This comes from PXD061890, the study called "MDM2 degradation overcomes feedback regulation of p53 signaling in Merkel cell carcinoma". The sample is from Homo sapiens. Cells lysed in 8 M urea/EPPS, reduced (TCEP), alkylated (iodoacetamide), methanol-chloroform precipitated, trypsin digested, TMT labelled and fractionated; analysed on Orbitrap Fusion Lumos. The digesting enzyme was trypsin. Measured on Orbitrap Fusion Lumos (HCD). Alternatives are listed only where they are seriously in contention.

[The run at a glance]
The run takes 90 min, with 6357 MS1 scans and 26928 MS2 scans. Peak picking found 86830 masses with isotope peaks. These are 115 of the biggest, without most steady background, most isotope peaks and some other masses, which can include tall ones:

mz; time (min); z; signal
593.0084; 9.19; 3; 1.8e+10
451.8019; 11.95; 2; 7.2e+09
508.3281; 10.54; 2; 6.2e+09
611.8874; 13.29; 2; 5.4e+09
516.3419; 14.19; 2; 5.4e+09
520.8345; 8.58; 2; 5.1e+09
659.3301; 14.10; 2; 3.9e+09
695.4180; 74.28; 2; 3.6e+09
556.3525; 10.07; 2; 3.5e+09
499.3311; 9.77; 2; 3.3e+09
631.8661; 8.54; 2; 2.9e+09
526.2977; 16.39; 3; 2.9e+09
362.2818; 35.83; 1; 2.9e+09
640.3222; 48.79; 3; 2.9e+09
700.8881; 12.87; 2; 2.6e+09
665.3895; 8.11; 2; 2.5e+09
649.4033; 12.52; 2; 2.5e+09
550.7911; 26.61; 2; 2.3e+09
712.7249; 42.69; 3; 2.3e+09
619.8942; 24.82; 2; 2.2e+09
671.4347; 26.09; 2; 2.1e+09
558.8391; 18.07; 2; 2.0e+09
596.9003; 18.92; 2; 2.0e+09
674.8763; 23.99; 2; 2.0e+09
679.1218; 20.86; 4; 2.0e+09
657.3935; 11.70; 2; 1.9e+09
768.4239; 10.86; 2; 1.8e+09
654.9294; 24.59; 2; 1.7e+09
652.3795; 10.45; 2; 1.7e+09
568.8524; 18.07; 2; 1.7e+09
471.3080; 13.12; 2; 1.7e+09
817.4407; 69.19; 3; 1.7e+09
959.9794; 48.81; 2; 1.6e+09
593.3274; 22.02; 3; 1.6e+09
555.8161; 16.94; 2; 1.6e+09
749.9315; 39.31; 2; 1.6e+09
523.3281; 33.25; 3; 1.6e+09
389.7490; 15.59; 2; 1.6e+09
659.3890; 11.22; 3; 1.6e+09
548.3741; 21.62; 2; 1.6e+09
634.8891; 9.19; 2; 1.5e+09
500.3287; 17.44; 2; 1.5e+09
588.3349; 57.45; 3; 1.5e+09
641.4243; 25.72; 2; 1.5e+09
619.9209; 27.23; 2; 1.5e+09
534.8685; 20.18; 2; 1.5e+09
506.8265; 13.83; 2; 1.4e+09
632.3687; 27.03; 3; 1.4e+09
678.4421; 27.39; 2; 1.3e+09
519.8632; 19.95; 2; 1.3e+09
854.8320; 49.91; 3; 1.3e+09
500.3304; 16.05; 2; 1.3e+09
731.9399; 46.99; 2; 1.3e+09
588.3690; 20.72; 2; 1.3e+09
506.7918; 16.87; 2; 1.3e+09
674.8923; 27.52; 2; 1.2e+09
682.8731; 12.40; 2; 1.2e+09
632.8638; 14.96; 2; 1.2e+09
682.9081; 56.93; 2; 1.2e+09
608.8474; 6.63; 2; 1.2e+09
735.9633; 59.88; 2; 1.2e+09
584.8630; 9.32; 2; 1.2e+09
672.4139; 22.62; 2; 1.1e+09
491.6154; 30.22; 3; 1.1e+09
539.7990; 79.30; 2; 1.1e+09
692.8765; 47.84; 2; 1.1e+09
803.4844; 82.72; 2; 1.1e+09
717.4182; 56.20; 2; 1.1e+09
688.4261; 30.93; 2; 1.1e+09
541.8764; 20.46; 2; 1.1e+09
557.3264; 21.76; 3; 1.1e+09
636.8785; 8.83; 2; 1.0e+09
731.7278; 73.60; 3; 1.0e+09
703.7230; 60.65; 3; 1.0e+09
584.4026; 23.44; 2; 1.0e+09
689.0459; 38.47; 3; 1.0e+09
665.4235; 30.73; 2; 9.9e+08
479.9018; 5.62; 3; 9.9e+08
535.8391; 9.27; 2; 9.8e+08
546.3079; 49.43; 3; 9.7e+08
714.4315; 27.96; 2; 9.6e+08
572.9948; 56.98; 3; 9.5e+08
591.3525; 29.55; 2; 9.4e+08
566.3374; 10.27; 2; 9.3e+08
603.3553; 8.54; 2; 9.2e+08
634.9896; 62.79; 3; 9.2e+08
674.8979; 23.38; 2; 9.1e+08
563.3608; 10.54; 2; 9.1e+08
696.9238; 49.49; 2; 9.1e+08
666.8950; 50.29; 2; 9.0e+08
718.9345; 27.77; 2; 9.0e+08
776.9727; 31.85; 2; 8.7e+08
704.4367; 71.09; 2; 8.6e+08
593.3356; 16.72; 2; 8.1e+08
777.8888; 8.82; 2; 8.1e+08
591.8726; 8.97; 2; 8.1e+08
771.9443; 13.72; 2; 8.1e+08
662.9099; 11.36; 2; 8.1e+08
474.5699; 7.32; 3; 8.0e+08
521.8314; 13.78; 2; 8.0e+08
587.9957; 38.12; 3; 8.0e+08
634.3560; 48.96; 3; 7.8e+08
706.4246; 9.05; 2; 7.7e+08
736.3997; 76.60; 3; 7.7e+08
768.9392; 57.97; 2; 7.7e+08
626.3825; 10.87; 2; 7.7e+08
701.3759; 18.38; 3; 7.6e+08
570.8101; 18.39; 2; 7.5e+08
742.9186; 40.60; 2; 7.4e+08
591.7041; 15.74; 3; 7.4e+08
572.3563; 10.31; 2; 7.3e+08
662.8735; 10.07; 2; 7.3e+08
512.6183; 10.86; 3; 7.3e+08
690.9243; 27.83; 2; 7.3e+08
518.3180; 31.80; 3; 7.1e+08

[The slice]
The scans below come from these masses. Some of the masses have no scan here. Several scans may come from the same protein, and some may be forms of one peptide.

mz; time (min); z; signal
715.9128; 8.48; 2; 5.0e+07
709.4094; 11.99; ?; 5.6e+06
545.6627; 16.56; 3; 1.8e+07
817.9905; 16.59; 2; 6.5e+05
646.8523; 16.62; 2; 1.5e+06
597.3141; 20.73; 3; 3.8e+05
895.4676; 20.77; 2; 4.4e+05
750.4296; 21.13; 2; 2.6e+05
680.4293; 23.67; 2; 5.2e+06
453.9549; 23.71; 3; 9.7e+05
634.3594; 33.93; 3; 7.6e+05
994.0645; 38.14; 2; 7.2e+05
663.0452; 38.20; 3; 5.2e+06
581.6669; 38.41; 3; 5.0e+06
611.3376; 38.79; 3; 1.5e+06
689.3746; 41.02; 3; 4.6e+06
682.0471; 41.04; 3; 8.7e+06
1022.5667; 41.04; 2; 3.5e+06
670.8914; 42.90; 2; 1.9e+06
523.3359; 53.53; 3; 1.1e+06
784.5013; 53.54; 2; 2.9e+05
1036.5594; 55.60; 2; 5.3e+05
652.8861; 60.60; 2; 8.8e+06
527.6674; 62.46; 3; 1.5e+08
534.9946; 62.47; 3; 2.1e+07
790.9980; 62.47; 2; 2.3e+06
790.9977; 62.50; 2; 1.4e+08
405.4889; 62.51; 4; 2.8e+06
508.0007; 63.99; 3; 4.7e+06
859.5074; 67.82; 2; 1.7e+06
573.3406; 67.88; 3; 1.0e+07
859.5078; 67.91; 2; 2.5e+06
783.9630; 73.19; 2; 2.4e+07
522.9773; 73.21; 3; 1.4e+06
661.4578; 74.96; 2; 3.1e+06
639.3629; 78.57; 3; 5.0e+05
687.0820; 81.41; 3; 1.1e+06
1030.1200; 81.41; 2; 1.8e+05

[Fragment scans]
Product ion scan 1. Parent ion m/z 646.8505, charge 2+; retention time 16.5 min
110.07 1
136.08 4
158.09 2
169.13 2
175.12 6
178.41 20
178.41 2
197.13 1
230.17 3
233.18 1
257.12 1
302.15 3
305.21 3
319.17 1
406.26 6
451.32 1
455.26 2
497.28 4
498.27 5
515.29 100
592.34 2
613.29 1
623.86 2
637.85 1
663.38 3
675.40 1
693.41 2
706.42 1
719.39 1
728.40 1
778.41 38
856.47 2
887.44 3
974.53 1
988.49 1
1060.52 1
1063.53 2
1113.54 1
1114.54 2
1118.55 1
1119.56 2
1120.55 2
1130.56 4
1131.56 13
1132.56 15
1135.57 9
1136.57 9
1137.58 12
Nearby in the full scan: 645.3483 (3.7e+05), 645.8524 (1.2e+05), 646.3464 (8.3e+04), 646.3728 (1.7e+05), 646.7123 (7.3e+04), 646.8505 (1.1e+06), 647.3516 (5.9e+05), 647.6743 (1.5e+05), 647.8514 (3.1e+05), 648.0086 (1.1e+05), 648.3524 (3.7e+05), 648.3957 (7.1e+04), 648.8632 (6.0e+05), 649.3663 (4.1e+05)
Fragment ions: y_1 at 175.12; y_3 at 319.17; y_5 at 515.29; y_8 at 887.44; b_1 at 406.26; b_2 at 592.34; b_3 at 663.38; b_4 at 778.41; b_6 at 974.53; y_1-NH3 at 158.09; y_3-NH3 at 302.15; y_5-H2O at 497.28; y_5-NH3 at 498.27; y_6-NH3 at 613.29; p-H2O^2 at 637.85; PV-CO internal at 169.13; PV internal at 197.13; intact tag at 305.21
Match: [TMTpro]-TWADPVGSR, secure, 99%
From: Intermembrane lipid transfer protein VPS13A (VPS13A, Q96RL7)

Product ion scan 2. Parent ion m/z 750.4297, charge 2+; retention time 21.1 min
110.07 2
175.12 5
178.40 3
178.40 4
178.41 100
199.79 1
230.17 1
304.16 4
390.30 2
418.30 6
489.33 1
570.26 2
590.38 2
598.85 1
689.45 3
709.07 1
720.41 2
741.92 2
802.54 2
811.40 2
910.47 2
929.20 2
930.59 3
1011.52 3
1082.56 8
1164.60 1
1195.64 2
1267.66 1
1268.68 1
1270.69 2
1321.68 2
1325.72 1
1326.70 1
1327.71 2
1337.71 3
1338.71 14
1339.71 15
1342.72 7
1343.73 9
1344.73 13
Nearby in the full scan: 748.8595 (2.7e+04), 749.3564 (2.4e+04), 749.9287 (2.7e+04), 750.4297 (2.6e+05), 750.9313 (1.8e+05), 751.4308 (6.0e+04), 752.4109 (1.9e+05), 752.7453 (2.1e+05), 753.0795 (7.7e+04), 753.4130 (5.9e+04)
Fragment ions: y_1 at 175.12; y_2 at 304.16; y_4 at 570.26; y_6 at 811.40; y_7 at 910.47; y_8 at 1011.52; y_9 at 1082.56; b_1 at 418.30; b_2 at 489.33; b_3 at 590.38; b_4 at 689.45; b_5 at 802.54; b_6 at 930.59; b_8^2 at 598.85; a_1 at 390.30; p-NH3^2 at 741.92; imm H at 110.07
Match: [TMTpro]-IATVLQHEER, secure, 99%
From: GATOR1 complex protein NPRL3 (NPRL3, Q12980)

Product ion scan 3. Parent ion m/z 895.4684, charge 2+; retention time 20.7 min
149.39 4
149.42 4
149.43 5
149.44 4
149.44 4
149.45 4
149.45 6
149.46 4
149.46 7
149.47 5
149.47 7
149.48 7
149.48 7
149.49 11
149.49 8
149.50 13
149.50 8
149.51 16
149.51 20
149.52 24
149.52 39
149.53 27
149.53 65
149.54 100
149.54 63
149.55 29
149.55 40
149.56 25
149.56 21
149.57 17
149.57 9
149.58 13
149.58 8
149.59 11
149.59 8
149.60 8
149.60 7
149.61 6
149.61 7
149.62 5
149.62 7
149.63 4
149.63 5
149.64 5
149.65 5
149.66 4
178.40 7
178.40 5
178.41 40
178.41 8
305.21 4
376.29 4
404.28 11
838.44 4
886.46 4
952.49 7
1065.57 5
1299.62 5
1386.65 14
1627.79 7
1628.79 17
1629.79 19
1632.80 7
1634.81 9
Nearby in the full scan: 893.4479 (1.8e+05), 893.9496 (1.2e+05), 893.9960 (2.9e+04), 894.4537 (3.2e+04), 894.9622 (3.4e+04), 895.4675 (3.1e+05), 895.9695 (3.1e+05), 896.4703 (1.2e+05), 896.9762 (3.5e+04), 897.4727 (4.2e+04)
Fragment ions: y_7 at 838.44; y_12 at 1299.62; y_13 at 1386.65; b_1 at 404.28; b_7 at 952.49; b_8 at 1065.57; a_1 at 376.29; p-H2O^2 at 886.46; intact tag at 305.21
Match: [TMTpro]-VSSSTGEIFTTSNR, probable, 90%
From: Protocadherin-9 (PCDH9, Q9HC56)

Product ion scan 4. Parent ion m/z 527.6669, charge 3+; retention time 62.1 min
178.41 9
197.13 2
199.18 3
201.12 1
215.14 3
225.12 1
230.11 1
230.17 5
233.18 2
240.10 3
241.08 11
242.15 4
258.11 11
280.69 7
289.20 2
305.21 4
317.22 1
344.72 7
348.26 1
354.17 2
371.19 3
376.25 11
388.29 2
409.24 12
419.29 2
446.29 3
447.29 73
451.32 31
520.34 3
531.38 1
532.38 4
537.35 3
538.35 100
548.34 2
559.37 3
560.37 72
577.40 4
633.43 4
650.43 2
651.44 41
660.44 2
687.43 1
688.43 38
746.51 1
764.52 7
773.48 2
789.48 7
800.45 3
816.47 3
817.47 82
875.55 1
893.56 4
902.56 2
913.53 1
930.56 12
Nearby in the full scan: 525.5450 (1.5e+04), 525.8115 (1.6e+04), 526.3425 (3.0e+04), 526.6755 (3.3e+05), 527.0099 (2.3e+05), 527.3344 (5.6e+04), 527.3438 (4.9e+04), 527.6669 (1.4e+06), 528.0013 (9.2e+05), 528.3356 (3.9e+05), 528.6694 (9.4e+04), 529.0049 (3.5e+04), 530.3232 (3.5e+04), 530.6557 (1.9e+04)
Fragment ions: y_1 at 451.32; y_2 at 538.35; y_3 at 651.44; y_4 at 764.52; y_5 at 893.56; b_1 at 376.25; b_2 at 447.29; b_3 at 560.37; b_4 at 688.43; b_5 at 817.47; b_6 at 930.56; y_2-H2O at 520.34; y_3-H2O at 633.43; y_3-H2O^2 at 317.22; y_4-H2O at 746.51; y_5-H2O at 875.55; b_5-NH3 at 800.45; b_6-NH3 at 913.53; a_1 at 348.26; a_2 at 419.29; a_3 at 532.38; a_4 at 660.44; a_5 at 789.48; a_6 at 902.56; LS internal at 201.12; QE-CO internal at 230.11; QE-H2O internal at 240.10; LQ internal at 242.15; QE internal at 258.11; LQE internal at 371.19; intact tag at 305.21
Match: [TMTpro]-AALQELLSK[TMTpro], secure, 99%
From: Small ribosomal subunit protein eS25 (RPS25, P62851)

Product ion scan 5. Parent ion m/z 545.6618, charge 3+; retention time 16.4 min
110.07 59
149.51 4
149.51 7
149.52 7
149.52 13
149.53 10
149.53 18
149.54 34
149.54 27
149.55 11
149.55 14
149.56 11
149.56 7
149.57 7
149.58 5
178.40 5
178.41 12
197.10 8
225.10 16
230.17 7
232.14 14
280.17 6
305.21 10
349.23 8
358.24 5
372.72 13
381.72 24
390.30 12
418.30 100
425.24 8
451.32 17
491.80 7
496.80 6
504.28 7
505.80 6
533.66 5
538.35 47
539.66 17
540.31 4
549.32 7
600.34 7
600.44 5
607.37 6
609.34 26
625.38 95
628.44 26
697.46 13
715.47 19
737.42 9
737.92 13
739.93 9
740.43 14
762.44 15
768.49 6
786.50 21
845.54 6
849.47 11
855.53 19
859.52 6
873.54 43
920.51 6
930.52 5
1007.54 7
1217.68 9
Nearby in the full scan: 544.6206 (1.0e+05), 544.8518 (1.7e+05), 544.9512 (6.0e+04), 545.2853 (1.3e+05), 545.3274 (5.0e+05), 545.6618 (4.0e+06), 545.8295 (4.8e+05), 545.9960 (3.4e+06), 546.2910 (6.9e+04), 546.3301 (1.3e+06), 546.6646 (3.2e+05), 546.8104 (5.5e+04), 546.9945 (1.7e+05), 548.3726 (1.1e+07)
Fragment ions: y_1 at 451.32; y_2 at 538.35; y_3 at 625.38; y_4 at 762.44; y_4^2 at 381.72; y_5 at 849.47; y_5^2 at 425.24; y_6 at 920.51; y_7 at 1007.54; y_7^2 at 504.28; y_9 at 1217.68; y_9^2 at 609.34; b_1 at 418.30; b_3 at 628.44; b_4 at 715.47; b_5 at 786.50; b_6 at 873.54; b_7^2 at 505.80; b_8^2 at 549.32; y_3-H2O at 607.37; y_4-H2O^2 at 372.72; y_9-H2O^2 at 600.34; b_4-H2O at 697.46; b_5-H2O at 768.49; b_6-H2O at 855.53; b_7-H2O^2 at 496.80; b_8-H2O^2 at 540.31; a_1 at 390.30; a_3 at 600.44; a_6 at 845.54; p-H2O^3 at 539.66; SH-CO internal at 197.10; SH internal at 225.10; imm H at 110.07; intact tag at 305.21
Match: [TMTpro]-LPISASHSSK[TMTpro], secure, 99%
From: Nuclear pore complex protein Nup98-Nup96 (NUP98, P52948)

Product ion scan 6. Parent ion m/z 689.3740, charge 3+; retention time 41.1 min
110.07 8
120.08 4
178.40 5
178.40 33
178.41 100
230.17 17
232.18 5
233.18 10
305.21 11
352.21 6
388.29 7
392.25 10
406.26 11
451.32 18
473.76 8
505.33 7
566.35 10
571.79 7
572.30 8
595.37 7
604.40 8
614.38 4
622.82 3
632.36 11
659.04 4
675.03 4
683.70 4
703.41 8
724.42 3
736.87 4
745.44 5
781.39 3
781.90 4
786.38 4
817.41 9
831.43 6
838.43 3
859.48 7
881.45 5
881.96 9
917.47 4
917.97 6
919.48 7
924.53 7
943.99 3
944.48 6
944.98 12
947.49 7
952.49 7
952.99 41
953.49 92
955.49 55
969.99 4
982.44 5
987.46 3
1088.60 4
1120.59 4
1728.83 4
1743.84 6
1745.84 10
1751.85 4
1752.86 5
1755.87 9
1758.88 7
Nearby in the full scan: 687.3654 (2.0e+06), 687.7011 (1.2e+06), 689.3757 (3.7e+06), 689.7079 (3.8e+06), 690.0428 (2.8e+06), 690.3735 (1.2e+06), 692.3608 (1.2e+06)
Fragment ions: y_1 at 451.32; y_3 at 595.37; y_4 at 724.42; y_6 at 924.53; y_11^2 at 781.39; b_1 at 392.25; b_2 at 505.33; b_3 at 604.40; p-NH3^3 at 683.70; intact tag at 305.21; y_11^2 13C at 781.90
Match: [TMTpro]-SIVC[Carbamidomethyl]QIDTVEGSK[TMTpro] plus a sodium ion in place of a proton (+21.982 Da), site not determined, uncertain, 40%
From: Intermembrane lipid transfer protein VPS13A (VPS13A, Q96RL7), if the peptide is right

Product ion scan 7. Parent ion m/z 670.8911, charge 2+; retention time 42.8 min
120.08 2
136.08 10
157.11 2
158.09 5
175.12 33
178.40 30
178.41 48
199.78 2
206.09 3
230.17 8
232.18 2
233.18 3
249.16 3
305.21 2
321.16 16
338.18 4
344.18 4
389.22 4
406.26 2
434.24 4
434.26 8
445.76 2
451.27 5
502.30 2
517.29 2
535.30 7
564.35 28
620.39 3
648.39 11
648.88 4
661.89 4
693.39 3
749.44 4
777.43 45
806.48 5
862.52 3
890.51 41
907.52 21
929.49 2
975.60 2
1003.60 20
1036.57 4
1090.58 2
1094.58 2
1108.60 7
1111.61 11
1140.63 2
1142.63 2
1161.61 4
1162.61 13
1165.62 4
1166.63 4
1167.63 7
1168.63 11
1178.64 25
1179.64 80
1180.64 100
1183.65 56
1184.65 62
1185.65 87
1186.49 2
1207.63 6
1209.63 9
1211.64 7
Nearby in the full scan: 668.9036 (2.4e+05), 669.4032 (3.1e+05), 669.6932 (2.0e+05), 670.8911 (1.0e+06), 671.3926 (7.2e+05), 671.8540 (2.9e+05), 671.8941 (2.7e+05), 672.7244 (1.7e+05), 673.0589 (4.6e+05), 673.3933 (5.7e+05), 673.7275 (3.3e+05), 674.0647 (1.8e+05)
Fragment ions: y_1 at 175.12; y_2 at 338.18; y_3 at 451.27; y_4 at 564.35; y_5 at 693.39; y_6 at 806.48; y_7 at 907.52; b_1 at 434.26; b_2 at 535.30; b_3 at 648.39; b_4 at 777.43; b_5 at 890.51; b_6 at 1003.60; y_1-H2O at 157.11; y_1-NH3 at 158.09; y_2-NH3 at 321.16; y_3-NH3 at 434.24; b_2-H2O at 517.29; a_1 at 406.26; a_3 at 620.39; a_4 at 749.44; a_5 at 862.52; a_6 at 975.60; p-H2O^2 at 661.89; TLE internal at 344.18; imm Y at 136.08; intact tag at 305.21
Match: [TMTpro]-ETLELLYR, secure, 99%
From: AP-4 complex subunit epsilon-1 (AP4E1, Q9UPM8)

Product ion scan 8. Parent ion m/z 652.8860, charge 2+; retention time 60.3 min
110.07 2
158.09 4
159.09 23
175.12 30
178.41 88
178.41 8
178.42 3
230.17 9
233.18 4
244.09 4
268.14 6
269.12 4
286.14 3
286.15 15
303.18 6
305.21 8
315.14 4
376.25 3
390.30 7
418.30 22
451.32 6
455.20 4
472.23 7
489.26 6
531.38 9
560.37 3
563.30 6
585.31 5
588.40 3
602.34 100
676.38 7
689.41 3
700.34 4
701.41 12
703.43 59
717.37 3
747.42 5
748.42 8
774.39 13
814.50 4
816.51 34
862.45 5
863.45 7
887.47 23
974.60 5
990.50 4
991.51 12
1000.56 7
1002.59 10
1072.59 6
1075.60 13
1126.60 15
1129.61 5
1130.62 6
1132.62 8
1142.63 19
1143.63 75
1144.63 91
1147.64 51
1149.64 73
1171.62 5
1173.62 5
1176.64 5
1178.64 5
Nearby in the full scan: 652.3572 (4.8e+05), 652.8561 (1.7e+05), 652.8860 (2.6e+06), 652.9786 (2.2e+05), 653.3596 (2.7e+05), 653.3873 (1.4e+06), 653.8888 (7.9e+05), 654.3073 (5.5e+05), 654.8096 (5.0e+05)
Fragment ions: y_1 at 175.12; y_2 at 303.18; y_3 at 489.26; y_4 at 602.34; y_5 at 717.37; y_6 at 774.39; y_7 at 887.47; b_1 at 418.30; b_2 at 531.38; b_3 at 588.40; b_4 at 703.43; b_5 at 816.51; b_6 at 1002.59; y_1-NH3 at 158.09; y_2-NH3 at 286.15; y_3-NH3 at 472.23; y_4-NH3 at 585.31; y_5-NH3 at 700.34; a_1 at 390.30; a_6 at 974.60; LGD internal at 286.14; imm W at 159.09; intact tag at 305.21
Match: [TMTpro]-LLGDLWQR, secure, 99%
From: Activating signal cointegrator 1 complex subunit 2 (ASCC2, Q9H1I8)

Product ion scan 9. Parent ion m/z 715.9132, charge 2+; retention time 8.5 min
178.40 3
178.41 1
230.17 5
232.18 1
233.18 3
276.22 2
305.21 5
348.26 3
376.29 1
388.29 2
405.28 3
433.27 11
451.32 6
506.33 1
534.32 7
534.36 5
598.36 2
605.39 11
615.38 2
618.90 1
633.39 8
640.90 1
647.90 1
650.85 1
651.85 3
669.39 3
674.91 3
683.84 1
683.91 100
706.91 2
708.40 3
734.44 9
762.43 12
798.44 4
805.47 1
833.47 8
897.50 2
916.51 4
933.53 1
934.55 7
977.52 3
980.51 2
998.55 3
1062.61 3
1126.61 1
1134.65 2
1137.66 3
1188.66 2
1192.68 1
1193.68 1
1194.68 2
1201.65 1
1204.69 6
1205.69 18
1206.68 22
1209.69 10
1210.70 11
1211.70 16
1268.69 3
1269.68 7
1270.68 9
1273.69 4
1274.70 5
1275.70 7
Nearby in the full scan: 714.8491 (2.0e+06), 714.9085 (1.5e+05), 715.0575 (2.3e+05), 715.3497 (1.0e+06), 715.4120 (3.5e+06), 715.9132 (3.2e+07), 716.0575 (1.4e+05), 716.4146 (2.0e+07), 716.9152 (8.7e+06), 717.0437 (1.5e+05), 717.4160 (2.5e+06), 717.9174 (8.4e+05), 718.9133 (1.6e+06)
Fragment ions: y_1 at 451.32; y_2 at 598.36; y_3 at 669.39; y_4 at 798.44; y_5 at 897.50; y_6 at 998.55; b_1 at 433.27; b_2 at 534.32; b_3 at 633.39; b_4 at 762.43; b_5 at 833.47; b_6 at 980.51; y_2-CH4SO at 534.36; y_6-CH4SO at 934.55; b_3-H2O at 615.38; b_6-CH4SO at 916.51; a_1 at 405.28; a_2 at 506.33; a_3 at 605.39; a_4 at 734.44; a_5 at 805.47; p-CH4SO^2 at 683.91; p-H2O^2 at 706.91; intact tag at 305.21
Match: [TMTpro]-QTVEAM[Oxidation]K[TMTpro], secure, 99%
From: Inter-alpha-trypsin inhibitor heavy chain H2 (ITIH2, P19823)

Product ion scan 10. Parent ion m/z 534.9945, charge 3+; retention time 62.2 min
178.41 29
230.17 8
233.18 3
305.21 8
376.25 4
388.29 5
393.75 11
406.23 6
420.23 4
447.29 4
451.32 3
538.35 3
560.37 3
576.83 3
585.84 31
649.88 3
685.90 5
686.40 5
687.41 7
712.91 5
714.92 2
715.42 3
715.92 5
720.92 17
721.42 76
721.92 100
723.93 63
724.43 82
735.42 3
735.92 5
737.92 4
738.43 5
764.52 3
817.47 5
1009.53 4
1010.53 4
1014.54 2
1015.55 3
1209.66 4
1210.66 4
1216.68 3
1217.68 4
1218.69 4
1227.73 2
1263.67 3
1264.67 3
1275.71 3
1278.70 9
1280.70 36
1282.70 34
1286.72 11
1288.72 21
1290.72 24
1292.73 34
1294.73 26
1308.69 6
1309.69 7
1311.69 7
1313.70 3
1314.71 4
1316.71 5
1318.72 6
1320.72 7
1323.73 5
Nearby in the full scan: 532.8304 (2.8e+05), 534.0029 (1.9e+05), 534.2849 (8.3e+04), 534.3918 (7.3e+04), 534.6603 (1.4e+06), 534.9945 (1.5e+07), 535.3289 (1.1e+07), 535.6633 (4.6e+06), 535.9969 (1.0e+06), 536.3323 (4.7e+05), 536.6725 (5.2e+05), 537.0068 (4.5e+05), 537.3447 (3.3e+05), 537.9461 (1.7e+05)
Fragment ions: y_1 at 451.32; y_2 at 538.35; y_4 at 764.52; y_8 at 1227.73; b_1 at 376.25; b_2 at 447.29; b_3 at 560.37; intact tag at 305.21
Match: [TMTpro]-AALQELLSK[TMTpro] with a sodium ion in place of a proton (+21.982 Da) (unlocalised), uncertain, 40%
From: Small ribosomal subunit protein eS25 (RPS25, P62851), if the peptide is right

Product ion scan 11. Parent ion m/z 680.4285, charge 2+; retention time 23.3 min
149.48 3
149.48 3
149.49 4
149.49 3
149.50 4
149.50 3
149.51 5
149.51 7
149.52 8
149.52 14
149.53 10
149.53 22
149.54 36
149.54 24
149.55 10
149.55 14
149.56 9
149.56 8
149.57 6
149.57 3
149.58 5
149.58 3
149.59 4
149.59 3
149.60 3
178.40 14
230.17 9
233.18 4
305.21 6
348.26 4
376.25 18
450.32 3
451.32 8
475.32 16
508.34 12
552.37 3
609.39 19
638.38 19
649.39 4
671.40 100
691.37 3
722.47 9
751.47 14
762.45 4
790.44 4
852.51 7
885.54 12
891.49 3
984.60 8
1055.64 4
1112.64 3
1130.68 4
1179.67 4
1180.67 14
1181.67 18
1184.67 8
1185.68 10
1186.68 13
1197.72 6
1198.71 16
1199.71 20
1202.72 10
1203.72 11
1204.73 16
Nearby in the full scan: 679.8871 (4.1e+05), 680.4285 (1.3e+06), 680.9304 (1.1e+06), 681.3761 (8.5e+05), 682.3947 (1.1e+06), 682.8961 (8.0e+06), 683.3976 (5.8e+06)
Fragment ions: y_1 at 451.32; y_2 at 508.34; y_3 at 609.39; y_4 at 722.47; y_5 at 885.54; y_6 at 984.60; b_1 at 376.25; b_2 at 475.32; b_3 at 638.38; b_4 at 751.47; b_5 at 852.51; a_1 at 348.26; intact tag at 305.21
Match: [TMTpro]-AVYITGK[TMTpro], secure, 99%
From: Intermembrane lipid transfer protein VPS13A (VPS13A, Q96RL7)

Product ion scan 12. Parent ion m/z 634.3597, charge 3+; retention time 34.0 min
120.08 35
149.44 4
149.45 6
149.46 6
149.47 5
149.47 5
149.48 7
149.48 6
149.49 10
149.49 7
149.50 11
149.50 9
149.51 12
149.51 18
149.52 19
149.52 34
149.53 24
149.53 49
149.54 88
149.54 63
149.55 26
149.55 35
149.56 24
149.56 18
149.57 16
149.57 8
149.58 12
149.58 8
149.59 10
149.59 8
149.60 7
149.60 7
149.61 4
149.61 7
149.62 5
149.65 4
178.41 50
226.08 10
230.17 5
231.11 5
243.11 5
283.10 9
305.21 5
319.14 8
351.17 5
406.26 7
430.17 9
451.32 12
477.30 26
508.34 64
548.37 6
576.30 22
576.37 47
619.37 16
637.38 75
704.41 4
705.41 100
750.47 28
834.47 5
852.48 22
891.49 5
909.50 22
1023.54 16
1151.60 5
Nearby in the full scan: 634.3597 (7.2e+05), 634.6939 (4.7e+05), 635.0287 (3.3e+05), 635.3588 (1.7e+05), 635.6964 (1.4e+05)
Fragment ions: y_1 at 451.32; y_2 at 508.34; y_3 at 637.38; y_4 at 750.47; b_1 at 406.26; b_2 at 477.30; b_3 at 576.37; b_4 at 705.41; b_5 at 852.48; b_6 at 909.50; b_7 at 1023.54; b_8 at 1151.60; y_3-H2O at 619.37; b_5-H2O at 834.47; b_6-H2O at 891.49; a_3 at 548.37; NQ internal at 243.11; FGN internal at 319.14; imm F at 120.08; intact tag at 305.21
Match: [TMTpro]-TAVEFGNQLEGK[TMTpro], secure, 99%
From: Protein ZNF767 (ZNF767P, Q75MW2) (or a close relative)

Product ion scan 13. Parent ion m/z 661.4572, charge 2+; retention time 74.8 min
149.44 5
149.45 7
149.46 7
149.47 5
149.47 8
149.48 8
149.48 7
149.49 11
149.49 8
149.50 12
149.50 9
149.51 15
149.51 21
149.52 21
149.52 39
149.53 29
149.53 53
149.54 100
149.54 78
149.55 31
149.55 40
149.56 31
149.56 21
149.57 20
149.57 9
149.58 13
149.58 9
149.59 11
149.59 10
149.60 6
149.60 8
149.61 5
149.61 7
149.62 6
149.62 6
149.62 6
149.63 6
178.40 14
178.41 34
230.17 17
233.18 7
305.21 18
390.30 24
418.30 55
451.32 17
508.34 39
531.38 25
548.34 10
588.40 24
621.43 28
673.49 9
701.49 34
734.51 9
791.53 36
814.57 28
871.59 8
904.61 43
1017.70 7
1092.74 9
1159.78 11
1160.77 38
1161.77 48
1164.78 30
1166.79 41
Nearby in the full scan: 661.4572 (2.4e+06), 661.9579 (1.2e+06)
Fragment ions: y_1 at 451.32; y_2 at 508.34; y_3 at 621.43; y_4 at 734.51; y_5 at 791.53; y_6 at 904.61; b_1 at 418.30; b_2 at 531.38; b_3 at 588.40; b_4 at 701.49; b_5 at 814.57; b_6 at 871.59; a_1 at 390.30; a_4 at 673.49; intact tag at 305.21
Match: [TMTpro]-ILGLLGK[TMTpro], secure, 99%
From: AP-4 complex subunit epsilon-1 (AP4E1, Q9UPM8)

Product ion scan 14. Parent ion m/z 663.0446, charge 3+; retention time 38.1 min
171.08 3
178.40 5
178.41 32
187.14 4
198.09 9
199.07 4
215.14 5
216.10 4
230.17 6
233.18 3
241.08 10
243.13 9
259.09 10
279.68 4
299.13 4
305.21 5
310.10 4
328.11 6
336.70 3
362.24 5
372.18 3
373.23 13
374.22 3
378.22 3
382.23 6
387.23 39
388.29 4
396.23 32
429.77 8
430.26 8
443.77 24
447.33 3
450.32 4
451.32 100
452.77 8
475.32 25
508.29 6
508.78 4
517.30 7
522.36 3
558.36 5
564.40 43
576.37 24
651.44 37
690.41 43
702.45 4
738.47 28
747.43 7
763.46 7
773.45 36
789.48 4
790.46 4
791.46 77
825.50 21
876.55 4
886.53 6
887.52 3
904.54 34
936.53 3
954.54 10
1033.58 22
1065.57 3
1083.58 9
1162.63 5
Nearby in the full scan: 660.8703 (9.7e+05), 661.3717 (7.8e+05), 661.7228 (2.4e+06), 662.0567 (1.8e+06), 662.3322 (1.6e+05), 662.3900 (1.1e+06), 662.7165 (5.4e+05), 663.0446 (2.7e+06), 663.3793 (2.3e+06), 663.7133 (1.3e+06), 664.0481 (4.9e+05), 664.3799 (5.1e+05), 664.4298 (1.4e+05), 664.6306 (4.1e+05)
Fragment ions: y_1 at 451.32; y_2 at 564.40; y_3 at 651.44; y_4 at 738.47; y_5 at 825.50; y_6 at 954.54; y_7 at 1083.58; b_1 at 362.24; b_2 at 475.32; b_3 at 576.37; b_4 at 690.41; b_5 at 791.46; b_6 at 904.54; b_7 at 1033.58; b_8 at 1162.63; y_6-H2O at 936.53; y_7-H2O at 1065.57; b_3-H2O at 558.36; b_5-H2O at 773.45; b_6-H2O at 886.53; b_6-NH3 at 887.52; a_2 at 447.33; a_5 at 763.46; a_6 at 876.55; IT-CO internal at 187.14; TN-H2O internal at 198.09; IT internal at 215.14; TN internal at 216.10; EE-H2O internal at 241.08; LE internal at 243.13; EE internal at 259.09; LEE internal at 372.18; intact tag at 305.21
Match: [TMTpro]-GITNTLEESSSLK[TMTpro], secure, 99%
From: DNA excision repair protein ERCC-5 (ERCC5, P28715)

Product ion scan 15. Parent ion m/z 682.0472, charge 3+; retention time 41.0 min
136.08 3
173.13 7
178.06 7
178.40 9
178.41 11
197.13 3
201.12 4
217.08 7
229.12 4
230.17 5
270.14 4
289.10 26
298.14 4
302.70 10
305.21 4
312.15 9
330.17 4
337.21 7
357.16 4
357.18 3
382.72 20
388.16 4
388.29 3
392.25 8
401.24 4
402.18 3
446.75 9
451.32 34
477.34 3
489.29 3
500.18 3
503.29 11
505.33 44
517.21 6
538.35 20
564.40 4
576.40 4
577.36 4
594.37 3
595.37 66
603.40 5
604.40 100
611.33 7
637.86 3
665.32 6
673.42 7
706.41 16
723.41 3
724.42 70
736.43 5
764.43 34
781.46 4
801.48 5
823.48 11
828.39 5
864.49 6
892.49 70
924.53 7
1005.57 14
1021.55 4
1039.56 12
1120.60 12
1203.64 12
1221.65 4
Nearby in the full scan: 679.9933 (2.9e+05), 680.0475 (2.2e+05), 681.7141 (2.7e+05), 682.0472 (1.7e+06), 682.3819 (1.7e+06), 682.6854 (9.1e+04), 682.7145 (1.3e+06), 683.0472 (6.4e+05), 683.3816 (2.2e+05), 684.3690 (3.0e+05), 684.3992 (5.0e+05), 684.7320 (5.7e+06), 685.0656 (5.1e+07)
Fragment ions: y_1 at 451.32; y_2 at 538.35; y_3 at 595.37; y_4 at 724.42; y_5 at 823.48; y_6 at 924.53; y_7 at 1039.56; b_1 at 392.25; b_2 at 505.33; b_3 at 604.40; b_4 at 764.43; b_5 at 892.49; b_6 at 1005.57; b_7 at 1120.60; b_8 at 1221.65; y_3-H2O at 577.36; y_4-H2O at 706.41; y_7-H2O at 1021.55; b_8-H2O at 1203.64; a_2 at 477.34; a_3 at 576.40; a_4 at 736.43; a_5 at 864.49; TV-CO internal at 173.13; TV internal at 201.12; DT internal at 217.08; ID internal at 229.12; C[Carbamidomethyl]Q internal at 289.10; IDT-H2O internal at 312.15; IDT internal at 330.17; QID internal at 357.18; VC[Carbamidomethyl]Q internal at 388.16; C[Carbamidomethyl]QI internal at 402.18; C[Carbamidomethyl]QID internal at 517.21; intact tag at 305.21
Match: [TMTpro]-SIVC[Carbamidomethyl]QIDTVEGSK[TMTpro], secure, 99%
From: Intermembrane lipid transfer protein VPS13A (VPS13A, Q96RL7)

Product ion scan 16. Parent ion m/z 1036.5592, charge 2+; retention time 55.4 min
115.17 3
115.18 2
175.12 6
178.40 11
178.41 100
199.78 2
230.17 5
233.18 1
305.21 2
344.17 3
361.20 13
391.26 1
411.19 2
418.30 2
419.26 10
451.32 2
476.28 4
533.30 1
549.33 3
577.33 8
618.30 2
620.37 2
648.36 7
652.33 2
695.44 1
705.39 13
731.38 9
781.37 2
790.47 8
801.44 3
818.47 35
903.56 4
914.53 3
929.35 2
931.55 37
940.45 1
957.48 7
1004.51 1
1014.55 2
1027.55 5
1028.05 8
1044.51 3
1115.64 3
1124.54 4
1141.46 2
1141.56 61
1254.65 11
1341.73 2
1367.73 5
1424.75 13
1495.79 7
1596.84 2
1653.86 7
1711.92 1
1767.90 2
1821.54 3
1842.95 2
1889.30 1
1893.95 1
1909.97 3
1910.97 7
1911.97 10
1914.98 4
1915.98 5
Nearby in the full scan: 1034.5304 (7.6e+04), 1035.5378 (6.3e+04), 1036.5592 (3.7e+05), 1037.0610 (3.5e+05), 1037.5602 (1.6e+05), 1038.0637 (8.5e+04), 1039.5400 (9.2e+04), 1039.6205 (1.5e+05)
Fragment ions: y_1 at 175.12; y_2 at 361.20; y_4 at 618.30; y_5 at 731.38; y_7 at 957.48; y_8 at 1044.51; y_9 at 1141.56; y_10 at 1254.65; y_11 at 1367.73; y_12 at 1424.75; y_13 at 1495.79; y_14 at 1596.84; y_15 at 1653.86; b_1 at 419.26; b_2 at 476.28; b_3 at 577.33; b_4 at 648.36; b_5 at 705.39; b_6 at 818.47; b_7 at 931.55; b_9 at 1115.64; b_11 at 1341.73; b_14 at 1711.92; y_2-NH3 at 344.17; y_7-NH3 at 940.45; y_9-NH3 at 1124.54; b_6-NH3 at 801.44; b_7-NH3 at 914.53; a_1 at 391.26; a_3 at 549.33; a_4 at 620.37; a_6 at 790.47; a_7 at 903.56; p-H2O^2 at 1027.55; p-NH3^2 at 1028.05; PSPE internal at 411.19; PSPELQ internal at 652.33; intact tag at 305.21
Match: [TMTpro]-NGTAGLIPSPELQEWR, secure, 99%
From: Peripheral plasma membrane protein CASK (CASK, O14936)

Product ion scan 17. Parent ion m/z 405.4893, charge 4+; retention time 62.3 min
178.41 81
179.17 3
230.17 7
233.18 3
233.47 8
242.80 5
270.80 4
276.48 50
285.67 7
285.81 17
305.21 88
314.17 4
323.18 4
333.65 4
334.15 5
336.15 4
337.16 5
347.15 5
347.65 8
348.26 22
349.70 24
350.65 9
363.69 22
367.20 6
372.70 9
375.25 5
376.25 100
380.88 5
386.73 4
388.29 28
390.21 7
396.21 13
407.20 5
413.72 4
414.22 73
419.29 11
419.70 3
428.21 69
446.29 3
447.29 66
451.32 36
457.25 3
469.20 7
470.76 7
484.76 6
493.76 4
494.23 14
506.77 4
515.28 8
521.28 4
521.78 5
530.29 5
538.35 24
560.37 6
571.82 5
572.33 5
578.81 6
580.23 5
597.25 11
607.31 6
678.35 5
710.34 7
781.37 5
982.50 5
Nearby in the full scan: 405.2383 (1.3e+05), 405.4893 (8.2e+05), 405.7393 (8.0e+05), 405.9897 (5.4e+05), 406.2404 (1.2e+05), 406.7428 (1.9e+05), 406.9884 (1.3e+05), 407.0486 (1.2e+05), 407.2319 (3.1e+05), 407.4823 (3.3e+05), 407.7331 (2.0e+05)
Against scan 4, the neutral mass is about 37.95 Da heavier. Recurring here: that scan's b_1, b_2, b_3, y_1 and y_2.
Fragment ions: y_1 at 451.32; y_2 at 538.35; y_6^2 at 530.29; b_1 at 376.25; b_2 at 447.29; b_3 at 560.37; y_5-H2O^2 at 457.25; y_6-H2O^2 at 521.28; y_6-NH3^2 at 521.78; a_1 at 348.26; a_2 at 419.29; intact tag at 305.21
Match: [TMTpro]-AALQELLSK[TMTpro] with a calcium ion in place of two protons (+37.947 Da); the site is not settled, probable, 90%
From: Small ribosomal subunit protein eS25 (RPS25, P62851)

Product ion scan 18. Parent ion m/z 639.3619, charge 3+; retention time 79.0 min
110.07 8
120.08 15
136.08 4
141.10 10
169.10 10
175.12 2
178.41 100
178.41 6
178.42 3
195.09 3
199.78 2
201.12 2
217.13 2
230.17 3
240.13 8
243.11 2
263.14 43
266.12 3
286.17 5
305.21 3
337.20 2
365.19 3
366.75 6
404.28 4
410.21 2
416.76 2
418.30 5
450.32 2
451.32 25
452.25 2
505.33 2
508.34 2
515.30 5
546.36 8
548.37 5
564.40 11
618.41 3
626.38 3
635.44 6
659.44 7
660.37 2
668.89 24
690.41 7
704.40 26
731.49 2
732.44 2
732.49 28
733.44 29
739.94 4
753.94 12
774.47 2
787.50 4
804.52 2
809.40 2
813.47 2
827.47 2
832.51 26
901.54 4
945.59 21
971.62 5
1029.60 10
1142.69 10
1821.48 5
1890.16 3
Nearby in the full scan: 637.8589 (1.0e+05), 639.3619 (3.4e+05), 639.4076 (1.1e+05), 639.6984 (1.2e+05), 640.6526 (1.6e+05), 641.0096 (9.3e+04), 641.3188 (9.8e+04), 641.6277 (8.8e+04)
Fragment ions: y_2 at 263.14; y_3 at 410.21; b_1 at 418.30; b_2 at 546.36; b_3 at 659.44; b_4 at 787.50; b_5 at 901.54; b_6 at 1029.60; b_7 at 1142.69; b_9^2 at 668.89; b_10^2 at 704.40; b_11^2 at 753.94; b_12^2 at 827.47; b_9-NH3^2 at 660.37; HGA internal at 266.12; HGAV internal at 365.19; imm H at 110.07; imm F at 120.08; intact tag at 305.21
Match: [TMTpro]-IQIQNQIHGAVFPF, secure, 99%
From: Intermembrane lipid transfer protein VPS13A (VPS13A, Q96RL7)

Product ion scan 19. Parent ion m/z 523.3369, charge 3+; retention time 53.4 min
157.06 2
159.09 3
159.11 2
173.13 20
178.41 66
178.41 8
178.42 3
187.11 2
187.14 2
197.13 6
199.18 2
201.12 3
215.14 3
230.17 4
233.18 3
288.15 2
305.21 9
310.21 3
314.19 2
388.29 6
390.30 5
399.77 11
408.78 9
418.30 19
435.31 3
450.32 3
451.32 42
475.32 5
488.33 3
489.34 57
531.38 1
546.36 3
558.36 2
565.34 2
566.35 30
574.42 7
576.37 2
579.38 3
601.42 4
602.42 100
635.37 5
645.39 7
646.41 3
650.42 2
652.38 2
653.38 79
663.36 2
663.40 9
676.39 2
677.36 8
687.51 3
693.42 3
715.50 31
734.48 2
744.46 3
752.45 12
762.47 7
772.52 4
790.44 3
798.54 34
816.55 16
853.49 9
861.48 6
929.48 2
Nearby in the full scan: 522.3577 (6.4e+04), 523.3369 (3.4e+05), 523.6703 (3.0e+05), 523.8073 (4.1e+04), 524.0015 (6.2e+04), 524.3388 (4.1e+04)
Fragment ions: y_1 at 451.32; y_2 at 566.35; y_3 at 653.38; y_4 at 752.45; y_5 at 853.49; b_1 at 418.30; b_2 at 489.34; b_3 at 602.42; b_4 at 715.50; b_5 at 816.55; y_3-H2O at 635.37; b_5-H2O at 798.54; a_1 at 390.30; a_3 at 574.42; a_4 at 687.51; VS-CO internal at 159.11; TV-CO internal at 173.13; VS internal at 187.11; IT-CO internal at 187.14; IT-H2O internal at 197.13; TV internal at 201.12; IT internal at 215.14; TVS internal at 288.15; intact tag at 305.21
Match: [TMTpro]-IALITVSDK[TMTpro], secure, 99%
From: Protocadherin-9 (PCDH9, Q9HC56)

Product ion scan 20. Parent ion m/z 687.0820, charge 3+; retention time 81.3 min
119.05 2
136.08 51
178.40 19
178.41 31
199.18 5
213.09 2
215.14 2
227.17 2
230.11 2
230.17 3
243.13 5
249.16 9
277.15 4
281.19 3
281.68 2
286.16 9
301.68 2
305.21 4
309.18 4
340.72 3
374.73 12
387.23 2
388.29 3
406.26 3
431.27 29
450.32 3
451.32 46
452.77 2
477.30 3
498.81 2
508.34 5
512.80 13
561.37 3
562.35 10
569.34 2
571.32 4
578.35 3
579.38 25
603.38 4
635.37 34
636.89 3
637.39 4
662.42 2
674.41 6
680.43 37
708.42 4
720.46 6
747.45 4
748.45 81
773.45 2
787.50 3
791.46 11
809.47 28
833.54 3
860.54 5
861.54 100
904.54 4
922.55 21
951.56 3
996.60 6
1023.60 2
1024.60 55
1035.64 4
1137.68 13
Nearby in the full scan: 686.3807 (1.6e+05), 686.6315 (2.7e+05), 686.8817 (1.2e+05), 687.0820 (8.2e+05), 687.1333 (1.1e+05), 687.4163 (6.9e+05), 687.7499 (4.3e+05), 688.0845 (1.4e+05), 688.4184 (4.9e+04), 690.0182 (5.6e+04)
Fragment ions: y_1 at 451.32; y_2 at 579.38; y_3 at 680.43; y_3^2 at 340.72; y_4 at 809.47; y_5 at 922.55; y_6 at 1035.64; b_1 at 406.26; b_2 at 477.30; b_3 at 578.35; b_4 at 635.37; b_5 at 748.45; b_6 at 861.54; b_7 at 1024.60; b_8 at 1137.68; y_2-H2O at 561.37; y_2-NH3 at 562.35; y_2-NH3^2 at 281.68; y_3-H2O at 662.42; y_4-H2O at 791.46; y_5-H2O at 904.54; y_5-H2O^2 at 452.77; a_5 at 720.46; a_6 at 833.54; a_7 at 996.60; LL-CO internal at 199.18; IE-CO internal at 215.14; LL internal at 227.17; TQ internal at 230.11; IE internal at 243.13; LY-CO internal at 249.16; LY internal at 277.15; imm Y at 136.08; intact tag at 305.21
Match: [TMTpro]-TATGLLYIIETQK[TMTpro], secure, 99%
From: Intermembrane lipid transfer protein VPS13A (VPS13A, Q96RL7)

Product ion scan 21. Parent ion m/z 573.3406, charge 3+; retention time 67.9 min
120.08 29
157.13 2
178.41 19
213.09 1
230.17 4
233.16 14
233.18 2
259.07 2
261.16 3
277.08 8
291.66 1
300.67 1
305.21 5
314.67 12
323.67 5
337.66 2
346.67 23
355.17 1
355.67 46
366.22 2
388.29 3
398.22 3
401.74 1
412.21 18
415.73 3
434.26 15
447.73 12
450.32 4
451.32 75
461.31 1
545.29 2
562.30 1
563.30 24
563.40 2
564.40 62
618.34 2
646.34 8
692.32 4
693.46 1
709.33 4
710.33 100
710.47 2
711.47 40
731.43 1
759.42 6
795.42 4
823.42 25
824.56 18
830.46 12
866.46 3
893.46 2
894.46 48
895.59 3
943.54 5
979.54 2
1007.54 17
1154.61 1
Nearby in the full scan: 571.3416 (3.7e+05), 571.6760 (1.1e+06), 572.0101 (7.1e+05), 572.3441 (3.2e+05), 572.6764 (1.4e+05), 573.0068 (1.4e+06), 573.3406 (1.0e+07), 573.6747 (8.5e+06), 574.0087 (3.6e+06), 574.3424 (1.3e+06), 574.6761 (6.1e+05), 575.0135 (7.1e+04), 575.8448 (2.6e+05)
Fragment ions: y_1 at 451.32; y_2 at 564.40; y_3 at 711.47; y_4 at 824.56; y_5 at 895.59; b_1 at 434.26; b_2 at 563.30; b_3 at 710.33; b_4 at 823.42; b_5 at 894.46; b_6 at 1007.54; b_7 at 1154.61; y_3-H2O at 693.46; b_2-H2O at 545.29; b_3-CH4SO at 646.34; b_3-H2O at 692.32; b_4-CH4SO at 759.42; b_5-CH4SO at 830.46; b_6-CH4SO at 943.54; a_4 at 795.42; a_5 at 866.46; a_6 at 979.54; LF-CO internal at 233.16; EM[Oxidation]-H2O internal at 259.07; LF internal at 261.16; EM[Oxidation] internal at 277.08; imm F at 120.08; intact tag at 305.21
Match: [TMTpro]-EEM[Oxidation]LALFLK[TMTpro], secure, 99%
From: GRB10-interacting GYF protein 2 (GIGYF2, Q6Y7W6)

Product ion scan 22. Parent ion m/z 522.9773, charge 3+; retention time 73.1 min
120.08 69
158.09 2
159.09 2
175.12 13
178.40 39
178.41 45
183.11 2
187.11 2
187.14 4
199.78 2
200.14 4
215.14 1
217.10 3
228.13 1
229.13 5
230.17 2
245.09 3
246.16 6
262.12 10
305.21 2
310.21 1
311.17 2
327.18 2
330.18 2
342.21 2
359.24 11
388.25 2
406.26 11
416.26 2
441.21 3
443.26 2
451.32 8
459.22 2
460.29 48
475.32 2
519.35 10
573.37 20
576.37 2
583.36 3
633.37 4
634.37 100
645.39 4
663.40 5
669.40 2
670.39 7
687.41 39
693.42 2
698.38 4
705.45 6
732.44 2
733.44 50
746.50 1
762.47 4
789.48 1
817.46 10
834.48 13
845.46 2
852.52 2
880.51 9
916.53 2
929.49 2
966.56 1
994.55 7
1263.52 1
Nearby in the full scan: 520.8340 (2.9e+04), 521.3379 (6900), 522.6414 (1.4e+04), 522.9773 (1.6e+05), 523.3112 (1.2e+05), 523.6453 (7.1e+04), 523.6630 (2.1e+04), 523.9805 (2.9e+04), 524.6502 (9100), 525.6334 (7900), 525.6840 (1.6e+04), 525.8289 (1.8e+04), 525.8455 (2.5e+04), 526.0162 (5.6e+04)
Fragment ions: y_1 at 175.12; y_2 at 246.16; y_3 at 359.24; y_4 at 460.29; y_5 at 573.37; y_6 at 687.41; y_7 at 834.48; b_1 at 406.26; b_2 at 519.35; b_3 at 634.37; b_4 at 733.44; b_5 at 880.51; b_6 at 994.55; y_1-NH3 at 158.09; y_2-NH3 at 229.13; y_3-NH3 at 342.21; y_4-NH3 at 443.26; y_6-H2O at 669.40; y_6-NH3 at 670.39; y_7-NH3 at 817.46; y_8-NH3 at 916.53; a_4 at 705.45; a_5 at 852.52; a_6 at 966.56; IT-CO internal at 187.14; NI-CO internal at 200.14; IT internal at 215.14; NI internal at 228.13; FN internal at 262.12; imm F at 120.08; intact tag at 305.21
Match: [TMTpro]-TLDVFNITIAR, secure, 99%
From: Intermembrane lipid transfer protein VPS13A (VPS13A, Q96RL7)

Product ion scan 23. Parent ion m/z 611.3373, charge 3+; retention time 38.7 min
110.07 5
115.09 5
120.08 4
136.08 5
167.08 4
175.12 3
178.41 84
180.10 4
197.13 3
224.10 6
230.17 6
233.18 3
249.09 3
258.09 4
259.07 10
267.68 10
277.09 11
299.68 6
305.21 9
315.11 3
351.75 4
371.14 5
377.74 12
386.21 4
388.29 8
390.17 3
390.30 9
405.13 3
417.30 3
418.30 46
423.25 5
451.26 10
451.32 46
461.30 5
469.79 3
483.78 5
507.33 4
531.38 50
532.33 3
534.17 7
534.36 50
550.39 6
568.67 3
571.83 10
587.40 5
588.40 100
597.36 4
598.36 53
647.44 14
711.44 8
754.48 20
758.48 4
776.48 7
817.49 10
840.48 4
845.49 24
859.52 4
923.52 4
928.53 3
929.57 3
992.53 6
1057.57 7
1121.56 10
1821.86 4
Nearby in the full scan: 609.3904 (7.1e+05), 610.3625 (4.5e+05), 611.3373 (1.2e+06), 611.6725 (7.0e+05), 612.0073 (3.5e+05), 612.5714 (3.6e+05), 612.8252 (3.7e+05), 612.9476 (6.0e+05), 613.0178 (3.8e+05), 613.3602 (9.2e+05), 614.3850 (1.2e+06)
Fragment ions: y_1 at 451.32; y_2 at 598.36; y_2^2 at 299.68; y_3 at 711.44; y_4 at 840.48; b_1 at 418.30; b_2 at 531.38; b_3 at 588.40; b_5 at 845.49; b_6 at 992.53; b_7 at 1121.56; y_2-CH4SO at 534.36; y_2-CH4SO^2 at 267.68; y_3-CH4SO at 647.44; y_4-CH4SO at 776.48; y_5-CH4SO at 923.52; b_6-CH4SO at 928.53; b_7-CH4SO at 1057.57; a_1 at 390.30; a_5 at 817.49; M[Oxidation]E-CO internal at 249.09; PC[Carbamidomethyl] internal at 258.09; M[Oxidation]E-H2O internal at 259.07; M[Oxidation]E internal at 277.09; GPC[Carbamidomethyl] internal at 315.11; M[Oxidation]EI internal at 390.17; PC[Carbamidomethyl]M[Oxidation] internal at 405.13; PC[Carbamidomethyl]M[Oxidation]E internal at 534.17; intact tag at 305.21
Match: [TMTpro]-LLGPC[Carbamidomethyl]M[Oxidation]EIM[Oxidation]K[TMTpro], secure, 99%
From: cAMP-dependent protein kinase type II-beta regulatory subunit (PRKAR2B, P31323)

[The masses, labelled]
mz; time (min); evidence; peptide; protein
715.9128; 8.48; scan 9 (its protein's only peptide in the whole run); [TMTpro]-QTVEAM[Oxidation]K[TMTpro]; ITIH2 (rests on one peptide)
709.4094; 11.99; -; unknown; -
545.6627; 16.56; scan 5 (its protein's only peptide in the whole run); [TMTpro]-LPISASHSSK[TMTpro]; NUP98 (rests on one peptide)
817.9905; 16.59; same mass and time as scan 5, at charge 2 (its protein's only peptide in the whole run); [TMTpro]-LPISASHSSK[TMTpro]; NUP98 (rests on one peptide)
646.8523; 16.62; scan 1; [TMTpro]-TWADPVGSR; VPS13A
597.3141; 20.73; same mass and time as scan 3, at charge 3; [TMTpro]-VSSSTGEIFTTSNR; PCDH9
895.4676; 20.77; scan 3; [TMTpro]-VSSSTGEIFTTSNR; PCDH9
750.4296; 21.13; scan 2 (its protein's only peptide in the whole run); [TMTpro]-IATVLQHEER; NPRL3 (rests on one peptide)
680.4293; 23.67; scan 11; [TMTpro]-AVYITGK[TMTpro]; VPS13A
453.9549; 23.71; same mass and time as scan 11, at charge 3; [TMTpro]-AVYITGK[TMTpro]; VPS13A
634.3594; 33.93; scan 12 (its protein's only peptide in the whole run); [TMTpro]-TAVEFGNQLEGK[TMTpro]; ZNF767P (or a close relative) (rests on one peptide)
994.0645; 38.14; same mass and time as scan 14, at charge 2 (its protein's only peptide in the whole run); [TMTpro]-GITNTLEESSSLK[TMTpro]; ERCC5 (rests on one peptide)
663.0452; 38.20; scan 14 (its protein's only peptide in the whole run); [TMTpro]-GITNTLEESSSLK[TMTpro]; ERCC5 (rests on one peptide)
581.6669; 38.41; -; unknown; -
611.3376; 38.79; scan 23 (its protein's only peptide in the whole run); [TMTpro]-LLGPC[Carbamidomethyl]M[Oxidation]EIM[Oxidation]K[TMTpro]; PRKAR2B (rests on one peptide)
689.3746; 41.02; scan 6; [TMTpro]-SIVC[Carbamidomethyl]QIDTVEGSK[TMTpro], carrying a sodium ion in place of a proton (+21.982 Da) at an undetermined site (only a guess); VPS13A, if the peptide is right
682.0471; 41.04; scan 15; [TMTpro]-SIVC[Carbamidomethyl]QIDTVEGSK[TMTpro]; VPS13A
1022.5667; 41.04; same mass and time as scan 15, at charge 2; [TMTpro]-SIVC[Carbamidomethyl]QIDTVEGSK[TMTpro]; VPS13A
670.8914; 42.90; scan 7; [TMTpro]-ETLELLYR; AP4E1
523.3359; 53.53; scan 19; [TMTpro]-IALITVSDK[TMTpro]; PCDH9
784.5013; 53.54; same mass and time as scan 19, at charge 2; [TMTpro]-IALITVSDK[TMTpro]; PCDH9
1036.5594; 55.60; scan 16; [TMTpro]-NGTAGLIPSPELQEWR; CASK
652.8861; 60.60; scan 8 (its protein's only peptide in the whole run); [TMTpro]-LLGDLWQR; ASCC2 (rests on one peptide)
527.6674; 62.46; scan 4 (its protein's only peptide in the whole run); [TMTpro]-AALQELLSK[TMTpro]; RPS25 (rests on one peptide)
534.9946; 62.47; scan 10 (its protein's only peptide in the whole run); [TMTpro]-AALQELLSK[TMTpro] with a sodium ion in place of a proton (+21.982 Da); the site is not settled (only a guess); RPS25, if the peptide is right (rests on one peptide)
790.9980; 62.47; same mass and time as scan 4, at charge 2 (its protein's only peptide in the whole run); [TMTpro]-AALQELLSK[TMTpro]; RPS25 (rests on one peptide)
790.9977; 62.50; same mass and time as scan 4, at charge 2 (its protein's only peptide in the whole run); [TMTpro]-AALQELLSK[TMTpro]; RPS25 (rests on one peptide)
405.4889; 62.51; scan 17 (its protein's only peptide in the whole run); [TMTpro]-AALQELLSK[TMTpro] with a calcium ion in place of two protons (+37.947 Da); the site is not settled; RPS25 (rests on one peptide)
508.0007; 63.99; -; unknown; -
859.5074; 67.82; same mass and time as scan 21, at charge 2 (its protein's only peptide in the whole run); [TMTpro]-EEM[Oxidation]LALFLK[TMTpro]; GIGYF2 (rests on one peptide)
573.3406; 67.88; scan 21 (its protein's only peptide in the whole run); [TMTpro]-EEM[Oxidation]LALFLK[TMTpro]; GIGYF2 (rests on one peptide)
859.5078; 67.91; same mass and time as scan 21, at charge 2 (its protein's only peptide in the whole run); [TMTpro]-EEM[Oxidation]LALFLK[TMTpro]; GIGYF2 (rests on one peptide)
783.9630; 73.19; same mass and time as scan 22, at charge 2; [TMTpro]-TLDVFNITIAR; VPS13A
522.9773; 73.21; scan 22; [TMTpro]-TLDVFNITIAR; VPS13A
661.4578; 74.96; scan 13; [TMTpro]-ILGLLGK[TMTpro]; AP4E1
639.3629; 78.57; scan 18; [TMTpro]-IQIQNQIHGAVFPF; VPS13A
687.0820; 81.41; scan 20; [TMTpro]-TATGLLYIIETQK[TMTpro]; VPS13A
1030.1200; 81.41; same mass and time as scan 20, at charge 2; [TMTpro]-TATGLLYIIETQK[TMTpro]; VPS13A

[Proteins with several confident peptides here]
- Scans 1, 11, 15, 18, 20 and 22: 6 peptides of Intermembrane lipid transfer protein VPS13A (VPS13A, Q96RL7). These scans cover residues 392-402, 631-643, 1114-1120, 1976-1988, 2448-2456 and 2650-2663 of its 3174 residues. Scan 6 may belong here too.
- Scans 3 and 19: 2 peptides of Protocadherin-9 (PCDH9, Q9HC56). These scans cover residues 78-91 and 383-391 of its 1237 residues.
- Scans 7 and 13: 2 peptides of AP-4 complex subunit epsilon-1 (AP4E1, Q9UPM8). These scans cover residues 280-286 and 392-399 of its 1137 residues.